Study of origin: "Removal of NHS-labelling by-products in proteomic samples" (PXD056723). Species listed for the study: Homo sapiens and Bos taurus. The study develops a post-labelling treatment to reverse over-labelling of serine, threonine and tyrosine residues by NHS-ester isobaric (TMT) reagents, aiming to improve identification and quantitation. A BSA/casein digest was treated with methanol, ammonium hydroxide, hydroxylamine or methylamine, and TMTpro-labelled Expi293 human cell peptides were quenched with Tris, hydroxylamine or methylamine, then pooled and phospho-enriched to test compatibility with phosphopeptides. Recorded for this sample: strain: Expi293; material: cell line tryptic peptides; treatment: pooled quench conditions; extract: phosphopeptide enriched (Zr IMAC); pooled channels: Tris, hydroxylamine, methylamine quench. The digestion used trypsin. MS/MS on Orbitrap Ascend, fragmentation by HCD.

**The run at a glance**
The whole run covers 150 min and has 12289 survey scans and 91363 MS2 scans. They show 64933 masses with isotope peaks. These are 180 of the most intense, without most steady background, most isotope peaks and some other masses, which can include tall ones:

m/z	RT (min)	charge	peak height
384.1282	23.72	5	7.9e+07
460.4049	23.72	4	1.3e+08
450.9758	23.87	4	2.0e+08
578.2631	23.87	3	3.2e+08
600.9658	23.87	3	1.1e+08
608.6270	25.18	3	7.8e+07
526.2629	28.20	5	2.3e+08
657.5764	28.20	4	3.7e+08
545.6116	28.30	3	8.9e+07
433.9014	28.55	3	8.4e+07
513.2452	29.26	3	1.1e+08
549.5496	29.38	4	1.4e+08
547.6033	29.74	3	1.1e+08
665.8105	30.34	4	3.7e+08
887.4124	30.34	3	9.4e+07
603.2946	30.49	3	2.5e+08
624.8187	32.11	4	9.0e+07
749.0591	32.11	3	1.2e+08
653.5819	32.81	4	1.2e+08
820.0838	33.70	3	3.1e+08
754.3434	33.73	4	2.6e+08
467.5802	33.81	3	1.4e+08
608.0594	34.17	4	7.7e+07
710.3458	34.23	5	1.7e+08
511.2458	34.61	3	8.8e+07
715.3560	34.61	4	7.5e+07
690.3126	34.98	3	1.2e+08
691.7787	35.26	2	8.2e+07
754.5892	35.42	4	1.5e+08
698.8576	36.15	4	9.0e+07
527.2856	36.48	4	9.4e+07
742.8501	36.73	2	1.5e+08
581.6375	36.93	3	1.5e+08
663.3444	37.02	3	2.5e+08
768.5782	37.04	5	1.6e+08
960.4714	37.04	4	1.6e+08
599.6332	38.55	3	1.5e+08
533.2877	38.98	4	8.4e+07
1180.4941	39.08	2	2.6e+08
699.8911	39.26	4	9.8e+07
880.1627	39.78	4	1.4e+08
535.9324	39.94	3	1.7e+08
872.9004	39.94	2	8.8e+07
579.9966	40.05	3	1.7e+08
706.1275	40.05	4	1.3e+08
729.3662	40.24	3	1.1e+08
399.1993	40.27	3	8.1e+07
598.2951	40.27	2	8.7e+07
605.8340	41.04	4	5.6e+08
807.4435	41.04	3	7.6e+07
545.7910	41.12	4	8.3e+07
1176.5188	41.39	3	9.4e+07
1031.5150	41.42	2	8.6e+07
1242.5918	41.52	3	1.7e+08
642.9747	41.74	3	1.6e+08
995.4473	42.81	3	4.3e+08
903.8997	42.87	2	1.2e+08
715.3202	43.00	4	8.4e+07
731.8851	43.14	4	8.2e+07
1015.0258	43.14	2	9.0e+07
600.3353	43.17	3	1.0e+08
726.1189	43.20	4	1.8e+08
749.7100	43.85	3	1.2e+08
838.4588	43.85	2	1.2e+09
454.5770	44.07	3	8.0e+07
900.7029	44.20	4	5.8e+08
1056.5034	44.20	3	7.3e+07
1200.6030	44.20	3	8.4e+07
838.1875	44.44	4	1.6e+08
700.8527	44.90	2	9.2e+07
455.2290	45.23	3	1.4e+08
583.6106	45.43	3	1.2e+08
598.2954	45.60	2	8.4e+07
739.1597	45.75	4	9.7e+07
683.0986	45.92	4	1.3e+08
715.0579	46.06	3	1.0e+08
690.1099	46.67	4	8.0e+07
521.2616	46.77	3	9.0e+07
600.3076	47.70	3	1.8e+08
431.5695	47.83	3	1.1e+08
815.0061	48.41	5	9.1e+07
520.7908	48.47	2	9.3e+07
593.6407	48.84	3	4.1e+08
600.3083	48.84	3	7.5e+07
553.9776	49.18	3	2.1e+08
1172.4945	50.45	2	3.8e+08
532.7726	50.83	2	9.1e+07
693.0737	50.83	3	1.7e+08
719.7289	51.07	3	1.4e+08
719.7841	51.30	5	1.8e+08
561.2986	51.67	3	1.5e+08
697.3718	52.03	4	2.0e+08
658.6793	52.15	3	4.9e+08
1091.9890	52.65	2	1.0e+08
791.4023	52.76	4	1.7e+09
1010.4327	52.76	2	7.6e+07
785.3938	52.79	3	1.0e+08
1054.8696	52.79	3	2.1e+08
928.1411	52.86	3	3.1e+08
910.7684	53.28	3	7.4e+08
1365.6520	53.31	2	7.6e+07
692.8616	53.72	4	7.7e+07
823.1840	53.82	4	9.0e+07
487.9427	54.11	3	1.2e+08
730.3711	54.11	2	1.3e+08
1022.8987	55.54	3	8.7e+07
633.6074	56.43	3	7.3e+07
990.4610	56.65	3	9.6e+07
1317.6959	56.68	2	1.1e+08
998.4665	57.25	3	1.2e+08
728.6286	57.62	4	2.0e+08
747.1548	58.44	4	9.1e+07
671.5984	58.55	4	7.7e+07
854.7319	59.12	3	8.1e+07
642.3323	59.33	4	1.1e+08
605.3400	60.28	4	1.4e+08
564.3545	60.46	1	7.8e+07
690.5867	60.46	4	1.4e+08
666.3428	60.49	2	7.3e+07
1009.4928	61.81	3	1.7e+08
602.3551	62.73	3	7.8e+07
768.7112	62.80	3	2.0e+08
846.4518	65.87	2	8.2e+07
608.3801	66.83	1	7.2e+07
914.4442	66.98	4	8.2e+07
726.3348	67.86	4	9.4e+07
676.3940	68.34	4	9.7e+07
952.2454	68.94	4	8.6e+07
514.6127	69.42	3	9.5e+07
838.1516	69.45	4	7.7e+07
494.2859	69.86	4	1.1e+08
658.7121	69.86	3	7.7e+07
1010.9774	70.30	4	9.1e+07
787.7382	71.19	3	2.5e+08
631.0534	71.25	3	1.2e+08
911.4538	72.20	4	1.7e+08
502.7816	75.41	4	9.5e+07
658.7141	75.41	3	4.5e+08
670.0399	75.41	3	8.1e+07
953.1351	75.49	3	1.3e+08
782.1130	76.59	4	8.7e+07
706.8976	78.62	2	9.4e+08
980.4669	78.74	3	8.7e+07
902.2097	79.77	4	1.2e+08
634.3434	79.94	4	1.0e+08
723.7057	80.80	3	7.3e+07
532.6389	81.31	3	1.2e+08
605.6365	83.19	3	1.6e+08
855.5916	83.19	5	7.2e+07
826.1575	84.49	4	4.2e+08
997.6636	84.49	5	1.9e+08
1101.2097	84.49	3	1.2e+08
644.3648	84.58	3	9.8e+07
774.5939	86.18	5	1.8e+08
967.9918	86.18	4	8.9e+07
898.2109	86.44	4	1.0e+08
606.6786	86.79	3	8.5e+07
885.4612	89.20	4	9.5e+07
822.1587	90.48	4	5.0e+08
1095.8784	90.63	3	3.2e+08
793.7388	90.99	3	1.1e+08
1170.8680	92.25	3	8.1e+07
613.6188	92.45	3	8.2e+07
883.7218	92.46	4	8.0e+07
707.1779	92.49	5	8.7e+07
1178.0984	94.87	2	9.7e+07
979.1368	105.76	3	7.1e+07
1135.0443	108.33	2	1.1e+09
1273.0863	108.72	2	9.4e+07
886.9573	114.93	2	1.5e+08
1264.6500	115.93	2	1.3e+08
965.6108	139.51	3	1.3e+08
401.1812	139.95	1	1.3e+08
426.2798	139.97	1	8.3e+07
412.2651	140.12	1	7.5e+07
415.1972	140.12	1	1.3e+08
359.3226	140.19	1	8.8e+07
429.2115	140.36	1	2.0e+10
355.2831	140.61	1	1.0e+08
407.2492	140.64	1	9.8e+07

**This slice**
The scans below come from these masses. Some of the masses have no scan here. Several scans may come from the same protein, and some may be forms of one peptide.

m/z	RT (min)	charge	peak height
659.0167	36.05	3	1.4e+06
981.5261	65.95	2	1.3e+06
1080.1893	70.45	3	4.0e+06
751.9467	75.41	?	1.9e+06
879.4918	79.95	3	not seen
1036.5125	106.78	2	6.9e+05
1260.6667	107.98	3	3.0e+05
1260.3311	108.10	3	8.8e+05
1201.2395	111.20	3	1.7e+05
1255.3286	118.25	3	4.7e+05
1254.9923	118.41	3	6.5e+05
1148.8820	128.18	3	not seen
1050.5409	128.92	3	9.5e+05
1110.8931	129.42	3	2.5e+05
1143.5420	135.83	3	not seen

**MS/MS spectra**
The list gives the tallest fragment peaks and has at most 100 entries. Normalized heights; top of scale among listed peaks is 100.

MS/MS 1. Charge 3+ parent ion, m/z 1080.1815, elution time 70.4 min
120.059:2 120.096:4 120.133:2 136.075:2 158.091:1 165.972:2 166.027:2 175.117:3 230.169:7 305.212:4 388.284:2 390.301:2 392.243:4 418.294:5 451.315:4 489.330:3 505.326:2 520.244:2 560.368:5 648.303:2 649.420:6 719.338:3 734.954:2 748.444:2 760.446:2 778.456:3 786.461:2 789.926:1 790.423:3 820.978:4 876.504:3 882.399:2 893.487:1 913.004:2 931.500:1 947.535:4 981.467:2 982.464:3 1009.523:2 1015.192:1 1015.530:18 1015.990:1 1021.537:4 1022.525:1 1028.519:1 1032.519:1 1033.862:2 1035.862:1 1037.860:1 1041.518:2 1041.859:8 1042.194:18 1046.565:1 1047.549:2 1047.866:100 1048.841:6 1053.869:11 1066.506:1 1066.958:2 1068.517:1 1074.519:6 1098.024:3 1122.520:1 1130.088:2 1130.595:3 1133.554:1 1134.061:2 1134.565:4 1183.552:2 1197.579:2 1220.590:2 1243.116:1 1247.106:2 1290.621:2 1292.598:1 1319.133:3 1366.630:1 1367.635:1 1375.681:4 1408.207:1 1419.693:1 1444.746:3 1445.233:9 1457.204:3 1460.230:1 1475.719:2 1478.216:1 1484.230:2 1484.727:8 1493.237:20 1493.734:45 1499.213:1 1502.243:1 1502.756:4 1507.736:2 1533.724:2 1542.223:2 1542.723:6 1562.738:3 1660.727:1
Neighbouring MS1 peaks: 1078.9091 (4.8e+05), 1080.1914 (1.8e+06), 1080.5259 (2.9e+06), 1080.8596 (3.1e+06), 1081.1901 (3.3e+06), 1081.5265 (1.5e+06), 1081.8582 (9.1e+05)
Fragment annotation:
| m/z | ion |
|---|---|
| 175.117 | y1 +R |
| 520.244 | y6 |
| 648.303 | y8 +GA |
| 719.338 | y9 +A |
| 882.399 | y10 +Y |
| 981.467 | y11 +V |
| 1660.727 | y18 |
| 392.243 | b1 +[+304.2071]-S |
| 505.326 | b2 +L |
| 748.444 | b5 +GSV |
| 876.504 | b6 +Q |
| 947.535 | b7 +A |
| 789.926 | b13 2+ |
| 931.500 | b16 2+ +PVS |
| 158.091 | y1-NH3 |
| 1366.630 | y16-H3PO4 |
| 1562.738 | y18-H3PO4 |
| 1130.088 | b21-H3PO4 2+ |
| 1074.519 | precursor-NH3 3+ |
| 136.075 | imm Y |
| 305.212 | intact tag |
| 982.464 | y11 isotope |
| 1130.595 | b21-H3PO4 2+ isotope |
| 1367.635 | y16-H3PO4 isotope |
Rank 1: [+304.2071]-SLGSVQAPSYGARPVSSAAS[+79.9663]VYAGAGGSGSR - 0.50; or [+304.2071]-SLGSVQAPSYGARPVSS[+79.9663]AASVYAGAGGSGSR - 0.35
From: Keratin, type I cytoskeletal 18 (KRT18, P05783) (or a close relative)

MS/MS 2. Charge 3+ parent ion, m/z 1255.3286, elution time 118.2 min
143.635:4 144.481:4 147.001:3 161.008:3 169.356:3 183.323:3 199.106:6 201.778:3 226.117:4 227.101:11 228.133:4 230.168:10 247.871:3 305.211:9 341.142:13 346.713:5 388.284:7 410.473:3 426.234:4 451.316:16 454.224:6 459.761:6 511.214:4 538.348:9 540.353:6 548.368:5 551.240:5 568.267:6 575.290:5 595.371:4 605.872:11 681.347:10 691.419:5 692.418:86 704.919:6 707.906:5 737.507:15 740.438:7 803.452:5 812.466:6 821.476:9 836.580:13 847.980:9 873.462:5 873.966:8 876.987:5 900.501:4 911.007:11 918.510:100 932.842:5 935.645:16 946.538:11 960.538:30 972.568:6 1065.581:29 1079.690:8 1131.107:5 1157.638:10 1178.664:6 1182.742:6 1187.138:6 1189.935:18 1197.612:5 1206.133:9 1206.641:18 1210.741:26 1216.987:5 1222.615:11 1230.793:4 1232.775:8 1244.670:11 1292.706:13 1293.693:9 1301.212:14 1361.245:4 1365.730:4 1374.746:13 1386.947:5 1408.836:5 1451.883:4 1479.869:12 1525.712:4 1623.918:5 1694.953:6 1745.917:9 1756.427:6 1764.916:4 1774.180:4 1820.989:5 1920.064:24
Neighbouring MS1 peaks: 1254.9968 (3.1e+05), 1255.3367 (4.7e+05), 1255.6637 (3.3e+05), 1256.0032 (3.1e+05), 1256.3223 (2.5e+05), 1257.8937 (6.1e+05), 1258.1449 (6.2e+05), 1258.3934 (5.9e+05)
Fragment annotation:
| m/z | ion |
|---|---|
| 451.316 | y1 +K[+304.2071] |
| 538.348 | y2 +S |
| 595.371 | y3 +G |
| 692.418 | y4 +P |
| 346.713 | y4 2+ |
| 918.510 | y6 +PE |
| 459.761 | y6 2+ |
| 1065.581 | y7 +F |
| 1178.664 | y8 +L |
| 1292.706 | y9 +N |
| 1745.917 | y13 |
| 873.462 | y13 2+ |
| 737.507 | b1 +[+304.2071]-K[+304.2071] |
| 836.580 | b2 +V |
| 935.645 | b3 +V |
| 1079.690 | b5 +GS |
| 540.353 | b5 2+ |
| 1210.741 | b6 +M |
| 605.872 | b6 2+ |
| 1408.836 | b8 +PT |
| 704.919 | b8 2+ |
| 1479.869 | b9 +A |
| 740.438 | b9 2+ |
| 1623.918 | b11 +GS |
| 812.466 | b11 2+ |
| 1694.953 | b12 +A |
| 847.980 | b12 2+ |
| 803.452 | y5-H2O |
| 900.501 | y6-H2O |
| 1820.989 | b14-H3PO4 |
| 911.007 | b14-H3PO4 2+ |
| 1920.064 | b15-H3PO4 |
| 960.538 | b15-H3PO4 2+ |
| 1187.138 | b19-H3PO4 2+ |
| 1182.742 | a6 |
| 1451.883 | a9 |
| 199.106 | internal PT |
| 227.101 | internal PE |
| 228.133 | internal NL |
| 341.142 | internal PEN |
| 454.224 | internal PENL |
| 568.267 | internal PENLN |
| 681.347 | internal PENLNL |
| 305.211 | intact tag |
| 873.966 | y13 2+ isotope |
Rank 1: [+304.2071]-K[+304.2071]VVGSMPTAGSAGS[+79.9663]VPENLNLFPEPGSK[+304.2071] via the M+1 peak - 0.95
From: Stromal membrane-associated protein 2 (SMAP2, Q8WU79)

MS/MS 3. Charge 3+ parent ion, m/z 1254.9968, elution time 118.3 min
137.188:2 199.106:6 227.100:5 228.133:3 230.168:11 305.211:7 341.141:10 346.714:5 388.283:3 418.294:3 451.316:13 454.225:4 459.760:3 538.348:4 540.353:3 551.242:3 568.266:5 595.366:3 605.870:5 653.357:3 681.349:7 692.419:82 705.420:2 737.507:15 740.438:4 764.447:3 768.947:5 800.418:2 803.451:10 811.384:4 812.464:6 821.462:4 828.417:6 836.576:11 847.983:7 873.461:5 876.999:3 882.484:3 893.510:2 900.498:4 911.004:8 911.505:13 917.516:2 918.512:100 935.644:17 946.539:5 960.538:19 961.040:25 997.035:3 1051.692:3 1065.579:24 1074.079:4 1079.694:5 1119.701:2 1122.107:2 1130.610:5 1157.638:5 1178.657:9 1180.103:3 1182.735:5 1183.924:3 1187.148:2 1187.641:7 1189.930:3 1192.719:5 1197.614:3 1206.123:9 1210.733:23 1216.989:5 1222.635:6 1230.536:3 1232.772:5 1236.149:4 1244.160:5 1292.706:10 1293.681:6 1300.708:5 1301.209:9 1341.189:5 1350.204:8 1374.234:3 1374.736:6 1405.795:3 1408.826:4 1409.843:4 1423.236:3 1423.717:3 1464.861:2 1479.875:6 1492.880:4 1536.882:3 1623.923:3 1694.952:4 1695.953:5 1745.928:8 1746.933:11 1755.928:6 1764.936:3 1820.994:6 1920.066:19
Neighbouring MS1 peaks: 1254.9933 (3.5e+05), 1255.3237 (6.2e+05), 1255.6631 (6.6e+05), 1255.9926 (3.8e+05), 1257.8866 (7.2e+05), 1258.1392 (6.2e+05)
Fragment annotation:
| m/z | ion |
|---|---|
| 451.316 | y1 +K[+304.2071] |
| 538.348 | y2 +S |
| 595.366 | y3 +G |
| 692.419 | y4 +P |
| 346.714 | y4 2+ |
| 821.462 | y5 +E |
| 918.512 | y6 +P |
| 459.760 | y6 2+ |
| 1065.579 | y7 +F |
| 1178.657 | y8 +L |
| 1292.706 | y9 +N |
| 1405.795 | y10 +L |
| 1745.928 | y13 +PEN |
| 873.461 | y13 2+ |
| 737.507 | b1 +[+304.2071]-K[+304.2071] |
| 836.576 | b2 +V |
| 935.644 | b3 +V |
| 1079.694 | b5 +GS |
| 540.353 | b5 2+ |
| 1210.733 | b6 +M |
| 605.870 | b6 2+ |
| 1408.826 | b8 +PT |
| 1479.875 | b9 +A |
| 740.438 | b9 2+ |
| 1536.882 | b10 +G |
| 768.947 | b10 2+ |
| 1623.923 | b11 +S |
| 812.464 | b11 2+ |
| 1694.952 | b12 +A |
| 847.983 | b12 2+ |
| 1423.236 | b22 2+ |
| 803.451 | y5-H2O |
| 900.498 | y6-H2O |
| 1192.719 | b6-H2O |
| 1820.994 | b14-H3PO4 |
| 911.004 | b14-H3PO4 2+ |
| 1920.066 | b15-H3PO4 |
| 960.538 | b15-H3PO4 2+ |
| 1130.610 | b18-H3PO4 2+ |
| 1187.148 | b19-H3PO4 2+ |
| 1244.160 | b20-H3PO4 2+ |
| 1300.708 | b21-H3PO4 2+ |
| 1341.189 | b21-NH3 2+ |
| 1374.234 | b22-H3PO4 2+ |
| 1182.735 | a6 |
| 199.106 | internal PT |
| 227.100 | internal PE |
| 228.133 | internal NL |
| 341.141 | internal PEN |
| 454.225 | internal PENL |
| 568.266 | internal PENLN |
| 681.349 | internal PENLNL |
| 305.211 | intact tag |
| 911.505 | b14-H3PO4 2+ isotope |
| 961.040 | b15-H3PO4 2+ isotope |
| 1301.209 | b21-H3PO4 2+ isotope |
| 1374.736 | b22-H3PO4 2+ isotope |
| 1695.953 | b12 isotope |
| 1746.933 | y13 isotope |
Rank 1: [+304.2071]-K[+304.2071]VVGSMPTAGSAGS[+79.9663]VPENLNLFPEPGSK[+304.2071] - 0.99
From: Stromal membrane-associated protein 2 (SMAP2, Q8WU79)

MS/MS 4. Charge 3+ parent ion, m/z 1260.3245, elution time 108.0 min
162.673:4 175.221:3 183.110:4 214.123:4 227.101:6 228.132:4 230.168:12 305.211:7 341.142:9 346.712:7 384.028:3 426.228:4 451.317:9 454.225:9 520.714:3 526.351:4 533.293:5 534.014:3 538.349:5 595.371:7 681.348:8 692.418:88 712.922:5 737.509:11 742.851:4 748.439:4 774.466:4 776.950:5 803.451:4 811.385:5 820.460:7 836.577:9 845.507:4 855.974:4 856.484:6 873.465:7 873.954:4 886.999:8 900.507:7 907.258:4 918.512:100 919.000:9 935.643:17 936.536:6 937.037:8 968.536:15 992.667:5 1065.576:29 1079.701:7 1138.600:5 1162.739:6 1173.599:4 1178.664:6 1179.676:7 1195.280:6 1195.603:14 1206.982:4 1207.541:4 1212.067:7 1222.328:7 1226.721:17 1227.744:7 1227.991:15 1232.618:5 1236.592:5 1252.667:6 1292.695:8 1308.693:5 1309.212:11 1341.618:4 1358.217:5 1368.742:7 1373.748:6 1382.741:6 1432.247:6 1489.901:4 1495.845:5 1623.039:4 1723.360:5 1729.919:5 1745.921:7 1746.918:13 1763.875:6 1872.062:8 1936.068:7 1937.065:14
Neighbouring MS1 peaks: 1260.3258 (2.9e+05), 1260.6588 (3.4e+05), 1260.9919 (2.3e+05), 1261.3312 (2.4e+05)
Against scan 3, this peptide measures about 15.98 Da heavier. Recurring here: that scan's y4, y4 2+, y6, y7, y8, y9, y13 and y13 2+. Moved by the same mass, divided by the ion's charge: that scan's b6 to 1226.721, b9 to 1495.845, b9 2+ to 748.439, b10 2+ to 776.950, b11 2+ to 820.460.
Fragment annotation:
| m/z | ion |
|---|---|
| 451.317 | y1 +K[+304.2071] |
| 538.349 | y2 +S |
| 595.371 | y3 +G |
| 692.418 | y4 +P |
| 346.712 | y4 2+ |
| 918.512 | y6 +PE |
| 1065.576 | y7 +F |
| 533.293 | y7 2+ |
| 1178.664 | y8 +L |
| 1292.695 | y9 +N |
| 1745.921 | y13 |
| 873.465 | y13 2+ |
| 737.509 | b1 +[+304.2071]-K[+304.2071] |
| 836.577 | b2 +V |
| 935.643 | b3 +V |
| 992.667 | b4 +G |
| 1079.701 | b5 +S |
| 1226.721 | b6 +M[+15.9949] |
| 712.922 | b8 2+ +PT |
| 1495.845 | b9 +A |
| 748.439 | b9 2+ |
| 776.950 | b10 2+ +G |
| 820.460 | b11 2+ +S |
| 855.974 | b12 2+ +A |
| 803.451 | y5-H2O |
| 900.507 | y6-H2O |
| 1341.618 | y23-H2O 2+ |
| 1162.739 | b6-CH4SO |
| 919.000 | b14-H3PO4 2+ |
| 1936.068 | b15-H3PO4 |
| 968.536 | b15-H3PO4 2+ |
| 1138.600 | b18-H3PO4 2+ |
| 1308.693 | b21-H3PO4 2+ |
| 227.101 | internal PE |
| 228.132 | internal NL |
| 341.142 | internal PEN |
| 454.225 | internal PENL |
| 681.348 | internal PENLNL |
| 305.211 | intact tag |
| 1179.676 | y8 isotope |
| 1746.918 | y13 isotope |
| 1937.065 | b15-H3PO4 isotope |
Rank 1: [+304.2071]-K[+304.2071]VVGSM[+15.9949]PTAGSAGS[+79.9663]VPENLNLFPEPGSK[+304.2071] - 0.98
From: Stromal membrane-associated protein 2 (SMAP2, Q8WU79)

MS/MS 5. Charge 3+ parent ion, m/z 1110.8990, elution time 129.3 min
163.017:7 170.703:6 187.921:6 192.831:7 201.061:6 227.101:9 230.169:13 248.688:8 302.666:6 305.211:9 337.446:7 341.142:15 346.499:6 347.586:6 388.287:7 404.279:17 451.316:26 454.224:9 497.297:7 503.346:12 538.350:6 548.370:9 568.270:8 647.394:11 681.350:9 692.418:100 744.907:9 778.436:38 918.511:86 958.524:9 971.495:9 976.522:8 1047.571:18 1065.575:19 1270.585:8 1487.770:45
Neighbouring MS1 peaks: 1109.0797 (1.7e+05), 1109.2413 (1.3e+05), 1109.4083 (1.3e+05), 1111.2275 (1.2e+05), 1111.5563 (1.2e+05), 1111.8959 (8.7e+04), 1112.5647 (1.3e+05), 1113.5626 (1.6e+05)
Fragment annotation:
| m/z | ion |
|---|---|
| 451.316 | y1 +K[+304.2071] |
| 538.350 | y2 +S |
| 692.418 | y4 +PG |
| 918.511 | y6 +PE |
| 1065.575 | y7 +F |
| 404.279 | b1 +[+304.2071]-V |
| 503.346 | b2 +V |
| 647.394 | b4 +GS |
| 778.436 | b5 +M |
| 1047.571 | b8 +PTA |
| 958.524 | b7-H2O |
| 1487.770 | b14-H3PO4 |
| 227.101 | internal PE |
| 341.142 | internal PEN |
| 454.224 | internal PENL |
| 568.270 | internal PENLN |
| 681.350 | internal PENLNL |
| 305.211 | intact tag |
Rank 1: [+304.2071]-VVGSMPTAGSAGS[+79.9663]VPENLNLFPEPGSK[+304.2071] - 0.45; or [+304.2071]-VVGSMPTAGS[+79.9663]AGSVPENLNLFPEPGSK[+304.2071] - 0.45
From: Stromal membrane-associated protein 2 (SMAP2, Q8WU79)

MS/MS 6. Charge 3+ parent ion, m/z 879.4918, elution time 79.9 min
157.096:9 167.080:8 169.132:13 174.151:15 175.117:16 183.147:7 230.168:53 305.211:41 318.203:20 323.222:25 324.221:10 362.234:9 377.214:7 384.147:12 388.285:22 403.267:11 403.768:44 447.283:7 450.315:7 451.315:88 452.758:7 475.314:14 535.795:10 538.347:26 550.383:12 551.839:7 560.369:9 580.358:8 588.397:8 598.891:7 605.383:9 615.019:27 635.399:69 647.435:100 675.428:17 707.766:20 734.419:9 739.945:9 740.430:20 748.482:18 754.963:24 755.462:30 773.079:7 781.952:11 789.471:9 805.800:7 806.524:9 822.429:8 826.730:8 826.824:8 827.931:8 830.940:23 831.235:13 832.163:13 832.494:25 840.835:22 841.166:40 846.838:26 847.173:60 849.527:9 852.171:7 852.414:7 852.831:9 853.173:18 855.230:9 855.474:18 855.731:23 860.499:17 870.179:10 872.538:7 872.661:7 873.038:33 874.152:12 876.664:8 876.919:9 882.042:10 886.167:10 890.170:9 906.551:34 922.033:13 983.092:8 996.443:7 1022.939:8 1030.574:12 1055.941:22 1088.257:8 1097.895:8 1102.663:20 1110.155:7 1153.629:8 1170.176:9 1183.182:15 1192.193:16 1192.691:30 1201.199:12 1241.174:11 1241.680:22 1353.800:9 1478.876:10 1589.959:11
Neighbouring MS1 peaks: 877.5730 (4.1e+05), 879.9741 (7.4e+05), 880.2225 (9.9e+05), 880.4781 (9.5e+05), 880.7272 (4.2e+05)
Fragment annotation:
| m/z | ion |
|---|---|
| 451.315 | y1 +K[+304.2071] |
| 580.358 | y2 +E |
| 598.891 | y5 2+ +AK[+304.2071]L |
| 754.963 | y8 2+ +PTN |
| 362.234 | b1 +[+304.2071]-G |
| 475.314 | b2 +L |
| 588.397 | b3 +L |
| 675.428 | b4 +S |
| 860.499 | b6 +GQ |
| 789.471 | y9-H3PO4 2+ |
| 1030.574 | b8-H3PO4 |
| 647.435 | a4 |
| 846.838 | precursor-H3PO4 3+ |
| 305.211 | intact tag |
| 755.462 | y8 2+ isotope |
| 847.173 | precursor-H3PO4 3+ isotope |
Rank 1: [+304.2071]-GLLSGQTS[+79.9663]PTNAK[+304.2071]LEK[+304.2071] - 0.90
From: BLOC-1-related complex subunit 5 (BORCS5, Q969J3)

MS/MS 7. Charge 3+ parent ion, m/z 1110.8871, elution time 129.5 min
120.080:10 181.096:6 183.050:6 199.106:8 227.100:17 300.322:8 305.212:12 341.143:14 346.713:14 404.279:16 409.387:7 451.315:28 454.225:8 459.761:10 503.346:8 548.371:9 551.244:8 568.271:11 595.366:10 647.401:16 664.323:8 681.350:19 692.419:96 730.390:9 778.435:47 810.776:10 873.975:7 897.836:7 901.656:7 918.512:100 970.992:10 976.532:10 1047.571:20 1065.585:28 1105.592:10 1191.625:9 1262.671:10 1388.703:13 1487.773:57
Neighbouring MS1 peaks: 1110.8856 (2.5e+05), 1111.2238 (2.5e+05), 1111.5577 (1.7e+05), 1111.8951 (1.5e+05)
Relative to scan 3, the neutral mass is about 432.33 Da lighter. Shared peaks include that scan's y1, y3, y4, y4 2+, y6, y6 2+ and y7.
Fragment annotation:
| m/z | ion |
|---|---|
| 451.315 | y1 +K[+304.2071] |
| 595.366 | y3 +GS |
| 692.419 | y4 +P |
| 346.713 | y4 2+ |
| 918.512 | y6 +PE |
| 459.761 | y6 2+ |
| 1065.585 | y7 +F |
| 404.279 | b1 +[+304.2071]-V |
| 503.346 | b2 +V |
| 647.401 | b4 +GS |
| 778.435 | b5 +M |
| 976.532 | b7 +PT |
| 1047.571 | b8 +A |
| 1191.625 | b10 +GS |
| 1262.671 | b11 +A |
| 1388.703 | b13-H3PO4 |
| 1487.773 | b14-H3PO4 |
| 181.096 | internal PT-H2O |
| 199.106 | internal PT |
| 227.100 | internal PE |
| 341.143 | internal PEN |
| 454.225 | internal PENL |
| 568.271 | internal PENLN |
| 681.350 | internal PENLNL |
| 120.080 | imm F |
| 305.212 | intact tag |
Rank 1: [+304.2071]-VVGSMPTAGSAGS[+79.9663]VPENLNLFPEPGSK[+304.2071] - 0.98
From: Stromal membrane-associated protein 2 (SMAP2, Q8WU79)

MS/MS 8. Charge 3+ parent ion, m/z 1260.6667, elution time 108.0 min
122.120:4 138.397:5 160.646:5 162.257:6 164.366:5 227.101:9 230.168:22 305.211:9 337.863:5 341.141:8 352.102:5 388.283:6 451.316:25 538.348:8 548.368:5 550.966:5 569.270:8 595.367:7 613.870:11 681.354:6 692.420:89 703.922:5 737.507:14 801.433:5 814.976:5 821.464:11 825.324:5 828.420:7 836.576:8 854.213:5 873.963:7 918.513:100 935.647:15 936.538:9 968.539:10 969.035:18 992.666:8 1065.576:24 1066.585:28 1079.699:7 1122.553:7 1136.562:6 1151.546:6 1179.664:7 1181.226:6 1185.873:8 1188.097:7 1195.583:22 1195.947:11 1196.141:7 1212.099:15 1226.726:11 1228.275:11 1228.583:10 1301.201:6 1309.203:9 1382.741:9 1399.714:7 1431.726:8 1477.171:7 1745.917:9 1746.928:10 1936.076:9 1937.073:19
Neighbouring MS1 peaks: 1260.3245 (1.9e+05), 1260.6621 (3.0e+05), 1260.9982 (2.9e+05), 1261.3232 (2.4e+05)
Fragment annotation:
| m/z | ion |
|---|---|
| 451.316 | y1 +K[+304.2071] |
| 538.348 | y2 +S |
| 595.367 | y3 +G |
| 692.420 | y4 +P |
| 821.464 | y5 +E |
| 918.513 | y6 +P |
| 1065.576 | y7 +F |
| 1746.928 | y13 |
| 873.963 | y13 2+ |
| 737.507 | b1 +[+304.2071]-K[+304.2071] |
| 836.576 | b2 +V |
| 935.647 | b3 +V |
| 992.666 | b4 +G |
| 1079.699 | b5 +S |
| 1226.726 | b6 +M[+15.9949] |
| 613.870 | b6 2+ |
| 1188.097 | b18 2+ |
| 1431.726 | b22 2+ |
| 703.922 | b8-H3PO4 2+ |
| 1936.076 | b15-H3PO4 |
| 968.539 | b15-H3PO4 2+ |
| 1309.203 | b21-H3PO4 2+ |
| 1382.741 | b22-H3PO4 2+ |
| 227.101 | internal PE |
| 305.211 | intact tag |
| 969.035 | b15-H3PO4 2+ isotope |
| 1066.585 | y7 isotope |
| 1937.073 | b15-H3PO4 isotope |
Rank 1: [+304.2071]-K[+304.2071]VVGSM[+15.9949]PT[+79.9663]AGSAGSVPEN[+0.9840]LNLFPEPGSK[+304.2071] - 0.40; or [+304.2071]-K[+304.2071]VVGSM[+15.9949]PT[+79.9663]AGSAGSVPENLNLFPEPGSK[+304.2071] via the M+1 peak - 0.20; or [+304.2071]-K[+304.2071]VVGSM[+15.9949]PTAGS[+79.9663]AGSVPENLNLFPEPGSK[+304.2071] via the M+1 peak - 0.10; or [+304.2071]-K[+304.2071]VVGSM[+15.9949]PTAGSAGS[+79.9663]VPENLNLFPEPGSK[+304.2071] via the M+1 peak - 0.10
From: Stromal membrane-associated protein 2 (SMAP2, Q8WU79), if the peptide is right

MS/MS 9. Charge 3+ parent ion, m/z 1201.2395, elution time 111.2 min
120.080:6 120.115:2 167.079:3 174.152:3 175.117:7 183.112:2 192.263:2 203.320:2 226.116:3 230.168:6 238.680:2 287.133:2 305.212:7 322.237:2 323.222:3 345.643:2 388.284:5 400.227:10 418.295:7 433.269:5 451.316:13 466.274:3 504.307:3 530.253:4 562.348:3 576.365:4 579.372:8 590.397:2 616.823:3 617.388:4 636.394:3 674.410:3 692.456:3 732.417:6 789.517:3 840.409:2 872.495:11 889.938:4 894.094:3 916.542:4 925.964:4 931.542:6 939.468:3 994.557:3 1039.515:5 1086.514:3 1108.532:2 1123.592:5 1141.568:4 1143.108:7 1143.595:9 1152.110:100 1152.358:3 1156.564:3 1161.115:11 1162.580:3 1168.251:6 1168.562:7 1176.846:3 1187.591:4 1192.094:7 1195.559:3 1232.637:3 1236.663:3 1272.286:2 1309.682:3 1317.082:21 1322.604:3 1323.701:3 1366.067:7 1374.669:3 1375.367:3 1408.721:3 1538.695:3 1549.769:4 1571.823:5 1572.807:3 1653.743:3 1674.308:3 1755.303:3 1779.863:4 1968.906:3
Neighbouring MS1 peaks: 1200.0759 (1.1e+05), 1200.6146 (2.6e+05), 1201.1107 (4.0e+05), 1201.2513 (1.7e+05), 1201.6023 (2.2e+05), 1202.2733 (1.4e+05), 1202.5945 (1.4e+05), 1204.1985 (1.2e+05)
Fragment annotation:
| m/z | ion |
|---|---|
| 451.316 | y1 +K[+304.2071] |
| 579.372 | y2 +Q |
| 692.456 | y3 +I |
| 931.542 | b5 |
| 466.274 | b5 2+ |
| 1232.637 | b8 +GED |
| 616.823 | b8 2+ |
| 889.938 | b13 2+ |
| 1039.515 | b16 2+ +ALD |
| 562.348 | y2-NH3 |
| 1168.251 | precursor-H3PO4 3+ |
| 120.080 | imm F |
| 305.212 | intact tag |
Rank 1: [+304.2071]-RLLEDGEDFNLGDALDSSNS[+79.9663]M[+15.9949]QTIQK[+304.2071] via the M+1 peak - 0.30; or [+304.2071]-RLLEDGEDFNLGDALDSS[+79.9663]NSM[+15.9949]QTIQK[+304.2071] via the M+1 peak - 0.20; or [+304.2071]-RLLEDGEDFNLGDALDS[+79.9663]SNSM[+15.9949]QTIQK[+304.2071] via the M+1 peak - 0.20; or [+304.2071]-RLLEDGEDFNLGDALDSSNSM[+15.9949]QT[+79.9663]IQK[+304.2071] via the M+1 peak - 0.15
From: Keratin, type I cytoskeletal 18 (KRT18, P05783) (or a close relative)

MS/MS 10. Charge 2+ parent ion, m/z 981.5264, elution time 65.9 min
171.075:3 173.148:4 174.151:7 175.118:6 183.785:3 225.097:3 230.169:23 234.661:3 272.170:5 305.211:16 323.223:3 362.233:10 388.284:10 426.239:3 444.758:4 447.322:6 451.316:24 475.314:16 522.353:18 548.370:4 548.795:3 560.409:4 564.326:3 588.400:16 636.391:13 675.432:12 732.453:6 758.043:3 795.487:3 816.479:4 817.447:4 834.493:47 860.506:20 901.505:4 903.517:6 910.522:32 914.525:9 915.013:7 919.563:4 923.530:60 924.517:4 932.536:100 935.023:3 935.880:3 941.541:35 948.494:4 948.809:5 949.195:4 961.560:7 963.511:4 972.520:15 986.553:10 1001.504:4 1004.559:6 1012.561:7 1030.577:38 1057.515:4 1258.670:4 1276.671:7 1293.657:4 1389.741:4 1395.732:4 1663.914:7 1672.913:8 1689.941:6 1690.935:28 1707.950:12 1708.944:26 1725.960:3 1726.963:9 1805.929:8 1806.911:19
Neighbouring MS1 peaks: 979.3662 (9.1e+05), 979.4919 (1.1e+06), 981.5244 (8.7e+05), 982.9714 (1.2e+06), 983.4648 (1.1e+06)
Compared with scan 6, this peptide measures about 674.42 Da lighter. Shared peaks include scan 6's b1, b2, b3, b4, b6 and y1.
Fragment annotation:
| m/z | ion |
|---|---|
| 451.316 | y1 +K[+304.2071] |
| 522.353 | y2 +A |
| 636.391 | y3 +N |
| 834.493 | y5 +PT |
| 362.233 | b1 +[+304.2071]-G |
| 475.314 | b2 +L |
| 588.400 | b3 +L |
| 675.432 | b4 +S |
| 732.453 | b5 +G |
| 860.506 | b6 +Q |
| 961.560 | b7 +T |
| 816.479 | y5-H2O |
| 903.517 | y6-H3PO4 |
| 1004.559 | y7-H3PO4 |
| 1276.671 | y10-H3PO4 |
| 1389.741 | y11-H3PO4 |
| 1030.577 | b8-H3PO4 |
| 447.322 | a2 |
| 560.409 | a3 |
| 932.536 | precursor-H3PO4 2+ |
| 972.520 | precursor-H2O 2+ |
| 305.211 | intact tag |
Rank 1: [+304.2071]-GLLSGQTS[+79.9663]PTNAK[+304.2071] - 0.99
From: BLOC-1-related complex subunit 5 (BORCS5, Q969J3)

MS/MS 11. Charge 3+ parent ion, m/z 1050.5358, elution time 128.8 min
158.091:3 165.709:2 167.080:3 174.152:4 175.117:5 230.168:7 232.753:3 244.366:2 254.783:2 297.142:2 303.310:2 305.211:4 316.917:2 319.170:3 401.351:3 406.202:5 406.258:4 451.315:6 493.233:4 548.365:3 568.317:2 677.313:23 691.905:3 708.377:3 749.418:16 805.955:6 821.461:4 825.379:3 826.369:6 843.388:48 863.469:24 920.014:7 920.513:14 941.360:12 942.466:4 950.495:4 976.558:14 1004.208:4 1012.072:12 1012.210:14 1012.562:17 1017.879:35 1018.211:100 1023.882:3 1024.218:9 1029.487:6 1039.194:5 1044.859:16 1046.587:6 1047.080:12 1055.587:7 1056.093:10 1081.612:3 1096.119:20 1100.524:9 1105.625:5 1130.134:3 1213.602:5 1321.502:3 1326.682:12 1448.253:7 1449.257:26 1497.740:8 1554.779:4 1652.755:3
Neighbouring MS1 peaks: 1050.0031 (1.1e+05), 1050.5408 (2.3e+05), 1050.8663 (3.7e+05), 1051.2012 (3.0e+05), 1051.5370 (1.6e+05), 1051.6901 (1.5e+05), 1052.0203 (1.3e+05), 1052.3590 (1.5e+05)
Fragment annotation:
| m/z | ion |
|---|---|
| 175.117 | y1 +R |
| 319.170 | y3 +GS |
| 406.202 | y4 +S |
| 493.233 | y5 +S |
| 677.313 | y7 +PS |
| 941.360 | y9 +PS[+79.9663] |
| 1652.755 | y16 |
| 406.258 | b1 +[+304.2071]-T |
| 708.377 | b4 +SNT |
| 821.461 | b5 +L |
| 950.495 | b6 +E |
| 691.905 | b7 2+ +K[+304.2071] |
| 749.418 | b8 2+ +D |
| 805.955 | b9 2+ +L |
| 863.469 | b10 2+ +D |
| 920.014 | b11 2+ +L |
| 976.558 | b12 2+ +L |
| 1012.072 | b13 2+ +A |
| 1055.587 | b14 2+ +S |
| 158.091 | y1-NH3 |
| 843.388 | y9-H3PO4 |
| 942.466 | y10-H3PO4 |
| 1029.487 | y11-H3PO4 |
| 1100.524 | y12-H3PO4 |
| 1213.602 | y13-H3PO4 |
| 1326.682 | y14-H3PO4 |
| 1554.779 | y16-H3PO4 |
| 1046.587 | b14-H2O 2+ |
| 1047.080 | b14-NH3 2+ |
| 1096.119 | b15-H2O 2+ |
| 1017.879 | precursor-H3PO4 3+ |
| 1044.859 | precursor-NH3 3+ |
| 305.211 | intact tag |
| 920.513 | b11 2+ isotope |
| 1018.211 | precursor-H3PO4 3+ isotope |
| 1056.093 | b14 2+ isotope |
Rank 1: [+304.2071]-TSNTLEK[+304.2071]DLDLLASVPS[+79.9663]PSSSGSR - 0.98
From: Stromal membrane-associated protein 2 (SMAP2, Q8WU79)

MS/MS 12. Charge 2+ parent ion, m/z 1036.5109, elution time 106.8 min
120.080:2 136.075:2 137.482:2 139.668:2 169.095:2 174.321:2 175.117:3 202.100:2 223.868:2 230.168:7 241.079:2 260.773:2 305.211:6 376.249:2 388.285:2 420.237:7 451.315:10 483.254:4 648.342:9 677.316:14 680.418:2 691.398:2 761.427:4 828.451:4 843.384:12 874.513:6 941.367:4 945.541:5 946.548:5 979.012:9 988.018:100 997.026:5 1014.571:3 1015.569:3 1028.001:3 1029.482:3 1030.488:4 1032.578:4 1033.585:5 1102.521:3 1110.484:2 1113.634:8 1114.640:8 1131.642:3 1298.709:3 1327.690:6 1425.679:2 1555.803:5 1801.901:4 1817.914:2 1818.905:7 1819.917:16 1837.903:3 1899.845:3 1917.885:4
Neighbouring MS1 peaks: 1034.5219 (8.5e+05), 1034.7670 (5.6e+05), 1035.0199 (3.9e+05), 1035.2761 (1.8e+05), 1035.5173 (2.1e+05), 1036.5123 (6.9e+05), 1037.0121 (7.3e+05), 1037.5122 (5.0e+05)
Relative to scan 11, this peptide measures about 1077.58 Da lighter. Shared peaks include scan 11's y1, y7 and y9.
Fragment annotation:
| m/z | ion |
|---|---|
| 175.117 | y1 +R |
| 677.316 | y7 |
| 941.367 | y9 +PS[+79.9663] |
| 420.237 | b1 +[+304.2071]-D |
| 648.342 | b3 +LD |
| 761.427 | b4 +L |
| 874.513 | b5 +L |
| 945.541 | b6 +A |
| 1032.578 | b7 +S |
| 1131.642 | b8 +V |
| 843.384 | y9-H3PO4 |
| 1029.482 | y11-H3PO4 |
| 1014.571 | b7-H2O |
| 1113.634 | b8-H2O |
| 1028.001 | precursor-NH3 2+ |
| 305.211 | intact tag |
| 946.548 | b6 isotope |
| 1015.569 | b7-H2O isotope |
| 1033.585 | b7 isotope |
| 1114.640 | b8-H2O isotope |
Rank 1: [+304.2071]-DLDLLASVPS[+79.9663]PSSSGSR - 0.95
From: Stromal membrane-associated protein 2 (SMAP2, Q8WU79)

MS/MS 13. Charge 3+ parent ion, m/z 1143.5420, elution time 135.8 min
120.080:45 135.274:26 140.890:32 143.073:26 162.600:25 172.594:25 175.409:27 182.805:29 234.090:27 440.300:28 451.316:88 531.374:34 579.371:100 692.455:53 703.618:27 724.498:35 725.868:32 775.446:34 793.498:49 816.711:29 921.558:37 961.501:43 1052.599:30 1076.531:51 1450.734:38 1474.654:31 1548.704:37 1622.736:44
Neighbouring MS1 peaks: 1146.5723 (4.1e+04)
Fragment annotation:
| m/z | ion |
|---|---|
| 451.316 | y1 +K[+304.2071] |
| 579.371 | y2 +Q |
| 692.455 | y3 +I |
| 793.498 | y4 +T |
| 921.558 | y5 +Q |
| 1052.599 | y6 +M |
| 1622.736 | y11 |
| 531.374 | b2 +[+304.2071]-LL |
| 775.446 | b4 +ED |
| 961.501 | b6 +GE |
| 1076.531 | b7 +D |
| 1450.734 | b10 +FNL |
| 120.080 | imm F |
Rank 1: [+304.2071]-LLEDGEDFNLGDALDS[+79.9663]SNSMQTIQK[+304.2071] - 0.35; or [+304.2071]-LLEDGEDFNLGDALDSS[+79.9663]NSMQTIQK[+304.2071] - 0.35; or [+304.2071]-LLEDGEDFNLGDALDSSNS[+79.9663]MQTIQK[+304.2071] - 0.30
From: Keratin, type I cytoskeletal 18 (KRT18, P05783) (or a close relative)

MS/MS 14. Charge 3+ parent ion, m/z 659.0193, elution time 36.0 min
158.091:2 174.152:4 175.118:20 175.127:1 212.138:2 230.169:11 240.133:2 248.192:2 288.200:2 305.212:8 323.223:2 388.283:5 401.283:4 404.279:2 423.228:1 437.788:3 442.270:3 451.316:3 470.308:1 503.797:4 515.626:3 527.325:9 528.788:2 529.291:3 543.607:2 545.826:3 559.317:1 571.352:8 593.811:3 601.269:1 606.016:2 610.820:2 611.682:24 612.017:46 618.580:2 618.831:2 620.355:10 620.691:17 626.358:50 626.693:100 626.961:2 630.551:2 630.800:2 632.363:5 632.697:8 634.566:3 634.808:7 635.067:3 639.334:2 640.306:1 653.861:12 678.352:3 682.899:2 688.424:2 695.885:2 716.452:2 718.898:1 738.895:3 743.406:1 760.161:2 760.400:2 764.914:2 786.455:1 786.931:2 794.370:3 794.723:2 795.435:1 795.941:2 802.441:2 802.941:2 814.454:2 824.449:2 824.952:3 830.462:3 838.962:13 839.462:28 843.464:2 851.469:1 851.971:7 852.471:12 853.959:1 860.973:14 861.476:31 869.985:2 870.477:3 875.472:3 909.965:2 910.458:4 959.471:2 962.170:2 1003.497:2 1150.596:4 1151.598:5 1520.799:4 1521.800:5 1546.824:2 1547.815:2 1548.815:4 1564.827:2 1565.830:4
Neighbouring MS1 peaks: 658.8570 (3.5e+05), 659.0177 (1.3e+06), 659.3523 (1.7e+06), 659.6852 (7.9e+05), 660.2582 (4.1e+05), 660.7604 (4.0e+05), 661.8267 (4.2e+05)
Fragment annotation:
| m/z | ion |
|---|---|
| 175.118 | y1 +R |
| 288.200 | y2 +I |
| 401.283 | y3 +L |
| 442.270 | b1 +[+304.2071]-H |
| 437.788 | b2 2+ +K[+304.2071] |
| 545.826 | b4 2+ +SE |
| 653.861 | b6 2+ +TD |
| 158.091 | y1-NH3 |
| 470.308 | y4-H3PO4 |
| 571.352 | y5-H3PO4 |
| 1003.497 | y9-H3PO4 |
| 738.895 | b8-H3PO4 2+ |
| 795.435 | b9-H3PO4 2+ |
| 851.971 | b10-H3PO4 2+ |
| 626.358 | precursor-H3PO4 3+ |
| 305.212 | intact tag |
| 626.693 | precursor-H3PO4 3+ isotope |
| 795.941 | b9-H3PO4 2+ isotope |
| 852.471 | b10-H3PO4 2+ isotope |
Rank 1: [+304.2071]-HK[+304.2071]SETDTS[+79.9663]LIR - 0.80; or [+304.2071]-HK[+304.2071]SETDT[+79.9663]SLIR - 0.05
From: T-complex protein 1 subunit zeta (CCT6A, P40227)

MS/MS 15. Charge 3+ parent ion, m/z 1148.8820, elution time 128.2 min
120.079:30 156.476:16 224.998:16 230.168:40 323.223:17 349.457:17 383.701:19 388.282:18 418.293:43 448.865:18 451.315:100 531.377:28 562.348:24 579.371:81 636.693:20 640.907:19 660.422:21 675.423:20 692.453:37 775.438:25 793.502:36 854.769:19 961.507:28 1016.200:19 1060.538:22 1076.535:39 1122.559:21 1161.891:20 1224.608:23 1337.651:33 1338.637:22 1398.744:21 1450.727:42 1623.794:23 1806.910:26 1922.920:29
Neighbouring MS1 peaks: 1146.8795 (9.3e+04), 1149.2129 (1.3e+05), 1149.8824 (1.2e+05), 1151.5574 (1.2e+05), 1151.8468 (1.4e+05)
Fragment annotation:
| m/z | ion |
|---|---|
| 451.315 | y1 +K[+304.2071] |
| 579.371 | y2 +Q |
| 692.453 | y3 +I |
| 793.502 | y4 +T |
| 418.293 | b1 +[+304.2071]-L |
| 531.377 | b2 +L |
| 660.422 | b3 +E |
| 775.438 | b4 +D |
| 961.507 | b6 +GE |
| 1076.535 | b7 +D |
| 1337.651 | b9 +FN |
| 1450.727 | b10 +L |
| 1806.910 | b14 |
| 562.348 | y2-NH3 |
| 675.423 | y3-NH3 |
| 120.079 | imm F |
Rank 1: [+304.2071]-LLEDGEDFNLGDALDSSNS[+79.9663]M[+15.9949]QTIQK[+304.2071] - 0.35; or [+304.2071]-LLEDGEDFNLGDALDS[+79.9663]SNSM[+15.9949]QTIQK[+304.2071] - 0.35; or [+304.2071]-LLEDGEDFNLGDALDSS[+79.9663]NSM[+15.9949]QTIQK[+304.2071] - 0.30
From: Keratin, type I cytoskeletal 18 (KRT18, P05783) (or a close relative)

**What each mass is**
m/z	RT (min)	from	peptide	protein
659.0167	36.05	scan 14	[+304.2071]-HK[+304.2071]SETDTS[+79.9663]LIR (site uncertain)	CCT6A
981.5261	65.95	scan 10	[+304.2071]-GLLSGQTS[+79.9663]PTNAK[+304.2071]	BORCS5
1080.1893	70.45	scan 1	[+304.2071]-SLGSVQAPSYGARPVSSAAS[+79.9663]VYAGAGGSGSR (site uncertain)	KRT18 (or a close relative)
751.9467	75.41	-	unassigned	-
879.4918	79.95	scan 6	[+304.2071]-GLLSGQTS[+79.9663]PTNAK[+304.2071]LEK[+304.2071]	BORCS5
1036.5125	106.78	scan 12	[+304.2071]-DLDLLASVPS[+79.9663]PSSSGSR	SMAP2
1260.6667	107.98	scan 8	[+304.2071]-K[+304.2071]VVGSM[+15.9949]PT[+79.9663]AGSAGSVPEN[+0.9840]LNLFPEPGSK[+304.2071] (only a guess)	SMAP2, if the peptide is right
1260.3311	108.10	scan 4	[+304.2071]-K[+304.2071]VVGSM[+15.9949]PTAGSAGS[+79.9663]VPENLNLFPEPGSK[+304.2071]	SMAP2
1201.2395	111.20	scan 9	[+304.2071]-RLLEDGEDFNLGDALDSSNS[+79.9663]M[+15.9949]QTIQK[+304.2071] via the M+1 peak (site uncertain)	KRT18 (or a close relative)
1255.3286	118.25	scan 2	[+304.2071]-K[+304.2071]VVGSMPTAGSAGS[+79.9663]VPENLNLFPEPGSK[+304.2071] via the M+1 peak	SMAP2
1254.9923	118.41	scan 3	[+304.2071]-K[+304.2071]VVGSMPTAGSAGS[+79.9663]VPENLNLFPEPGSK[+304.2071]	SMAP2
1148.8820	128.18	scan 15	[+304.2071]-LLEDGEDFNLGDALDSSNS[+79.9663]M[+15.9949]QTIQK[+304.2071] (site uncertain)	KRT18 (or a close relative)
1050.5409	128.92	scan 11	[+304.2071]-TSNTLEK[+304.2071]DLDLLASVPS[+79.9663]PSSSGSR	SMAP2
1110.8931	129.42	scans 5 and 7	[+304.2071]-VVGSMPTAGSAGS[+79.9663]VPENLNLFPEPGSK[+304.2071]	SMAP2
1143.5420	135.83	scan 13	[+304.2071]-LLEDGEDFNLGDALDS[+79.9663]SNSMQTIQK[+304.2071] (site uncertain)	KRT18 (or a close relative)

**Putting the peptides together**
- Scans 1, 9, 13 and 15: 3 peptides of Keratin, type I cytoskeletal 18 (KRT18, P05783). These scans cover residues 15-45 and 382-407 of its 430 residues.
- Scans 2, 3, 4, 5, 7, 11 and 12: 4 peptides of Stromal membrane-associated protein 2 (SMAP2, Q8WU79). These scans cover residues 203-254 of its 429 residues. Scan 8 may belong here too.
- Scans 6 and 10: 2 peptides of BLOC-1-related complex subunit 5 (BORCS5, Q969J3). These scans cover residues 68-83 of its 196 residues.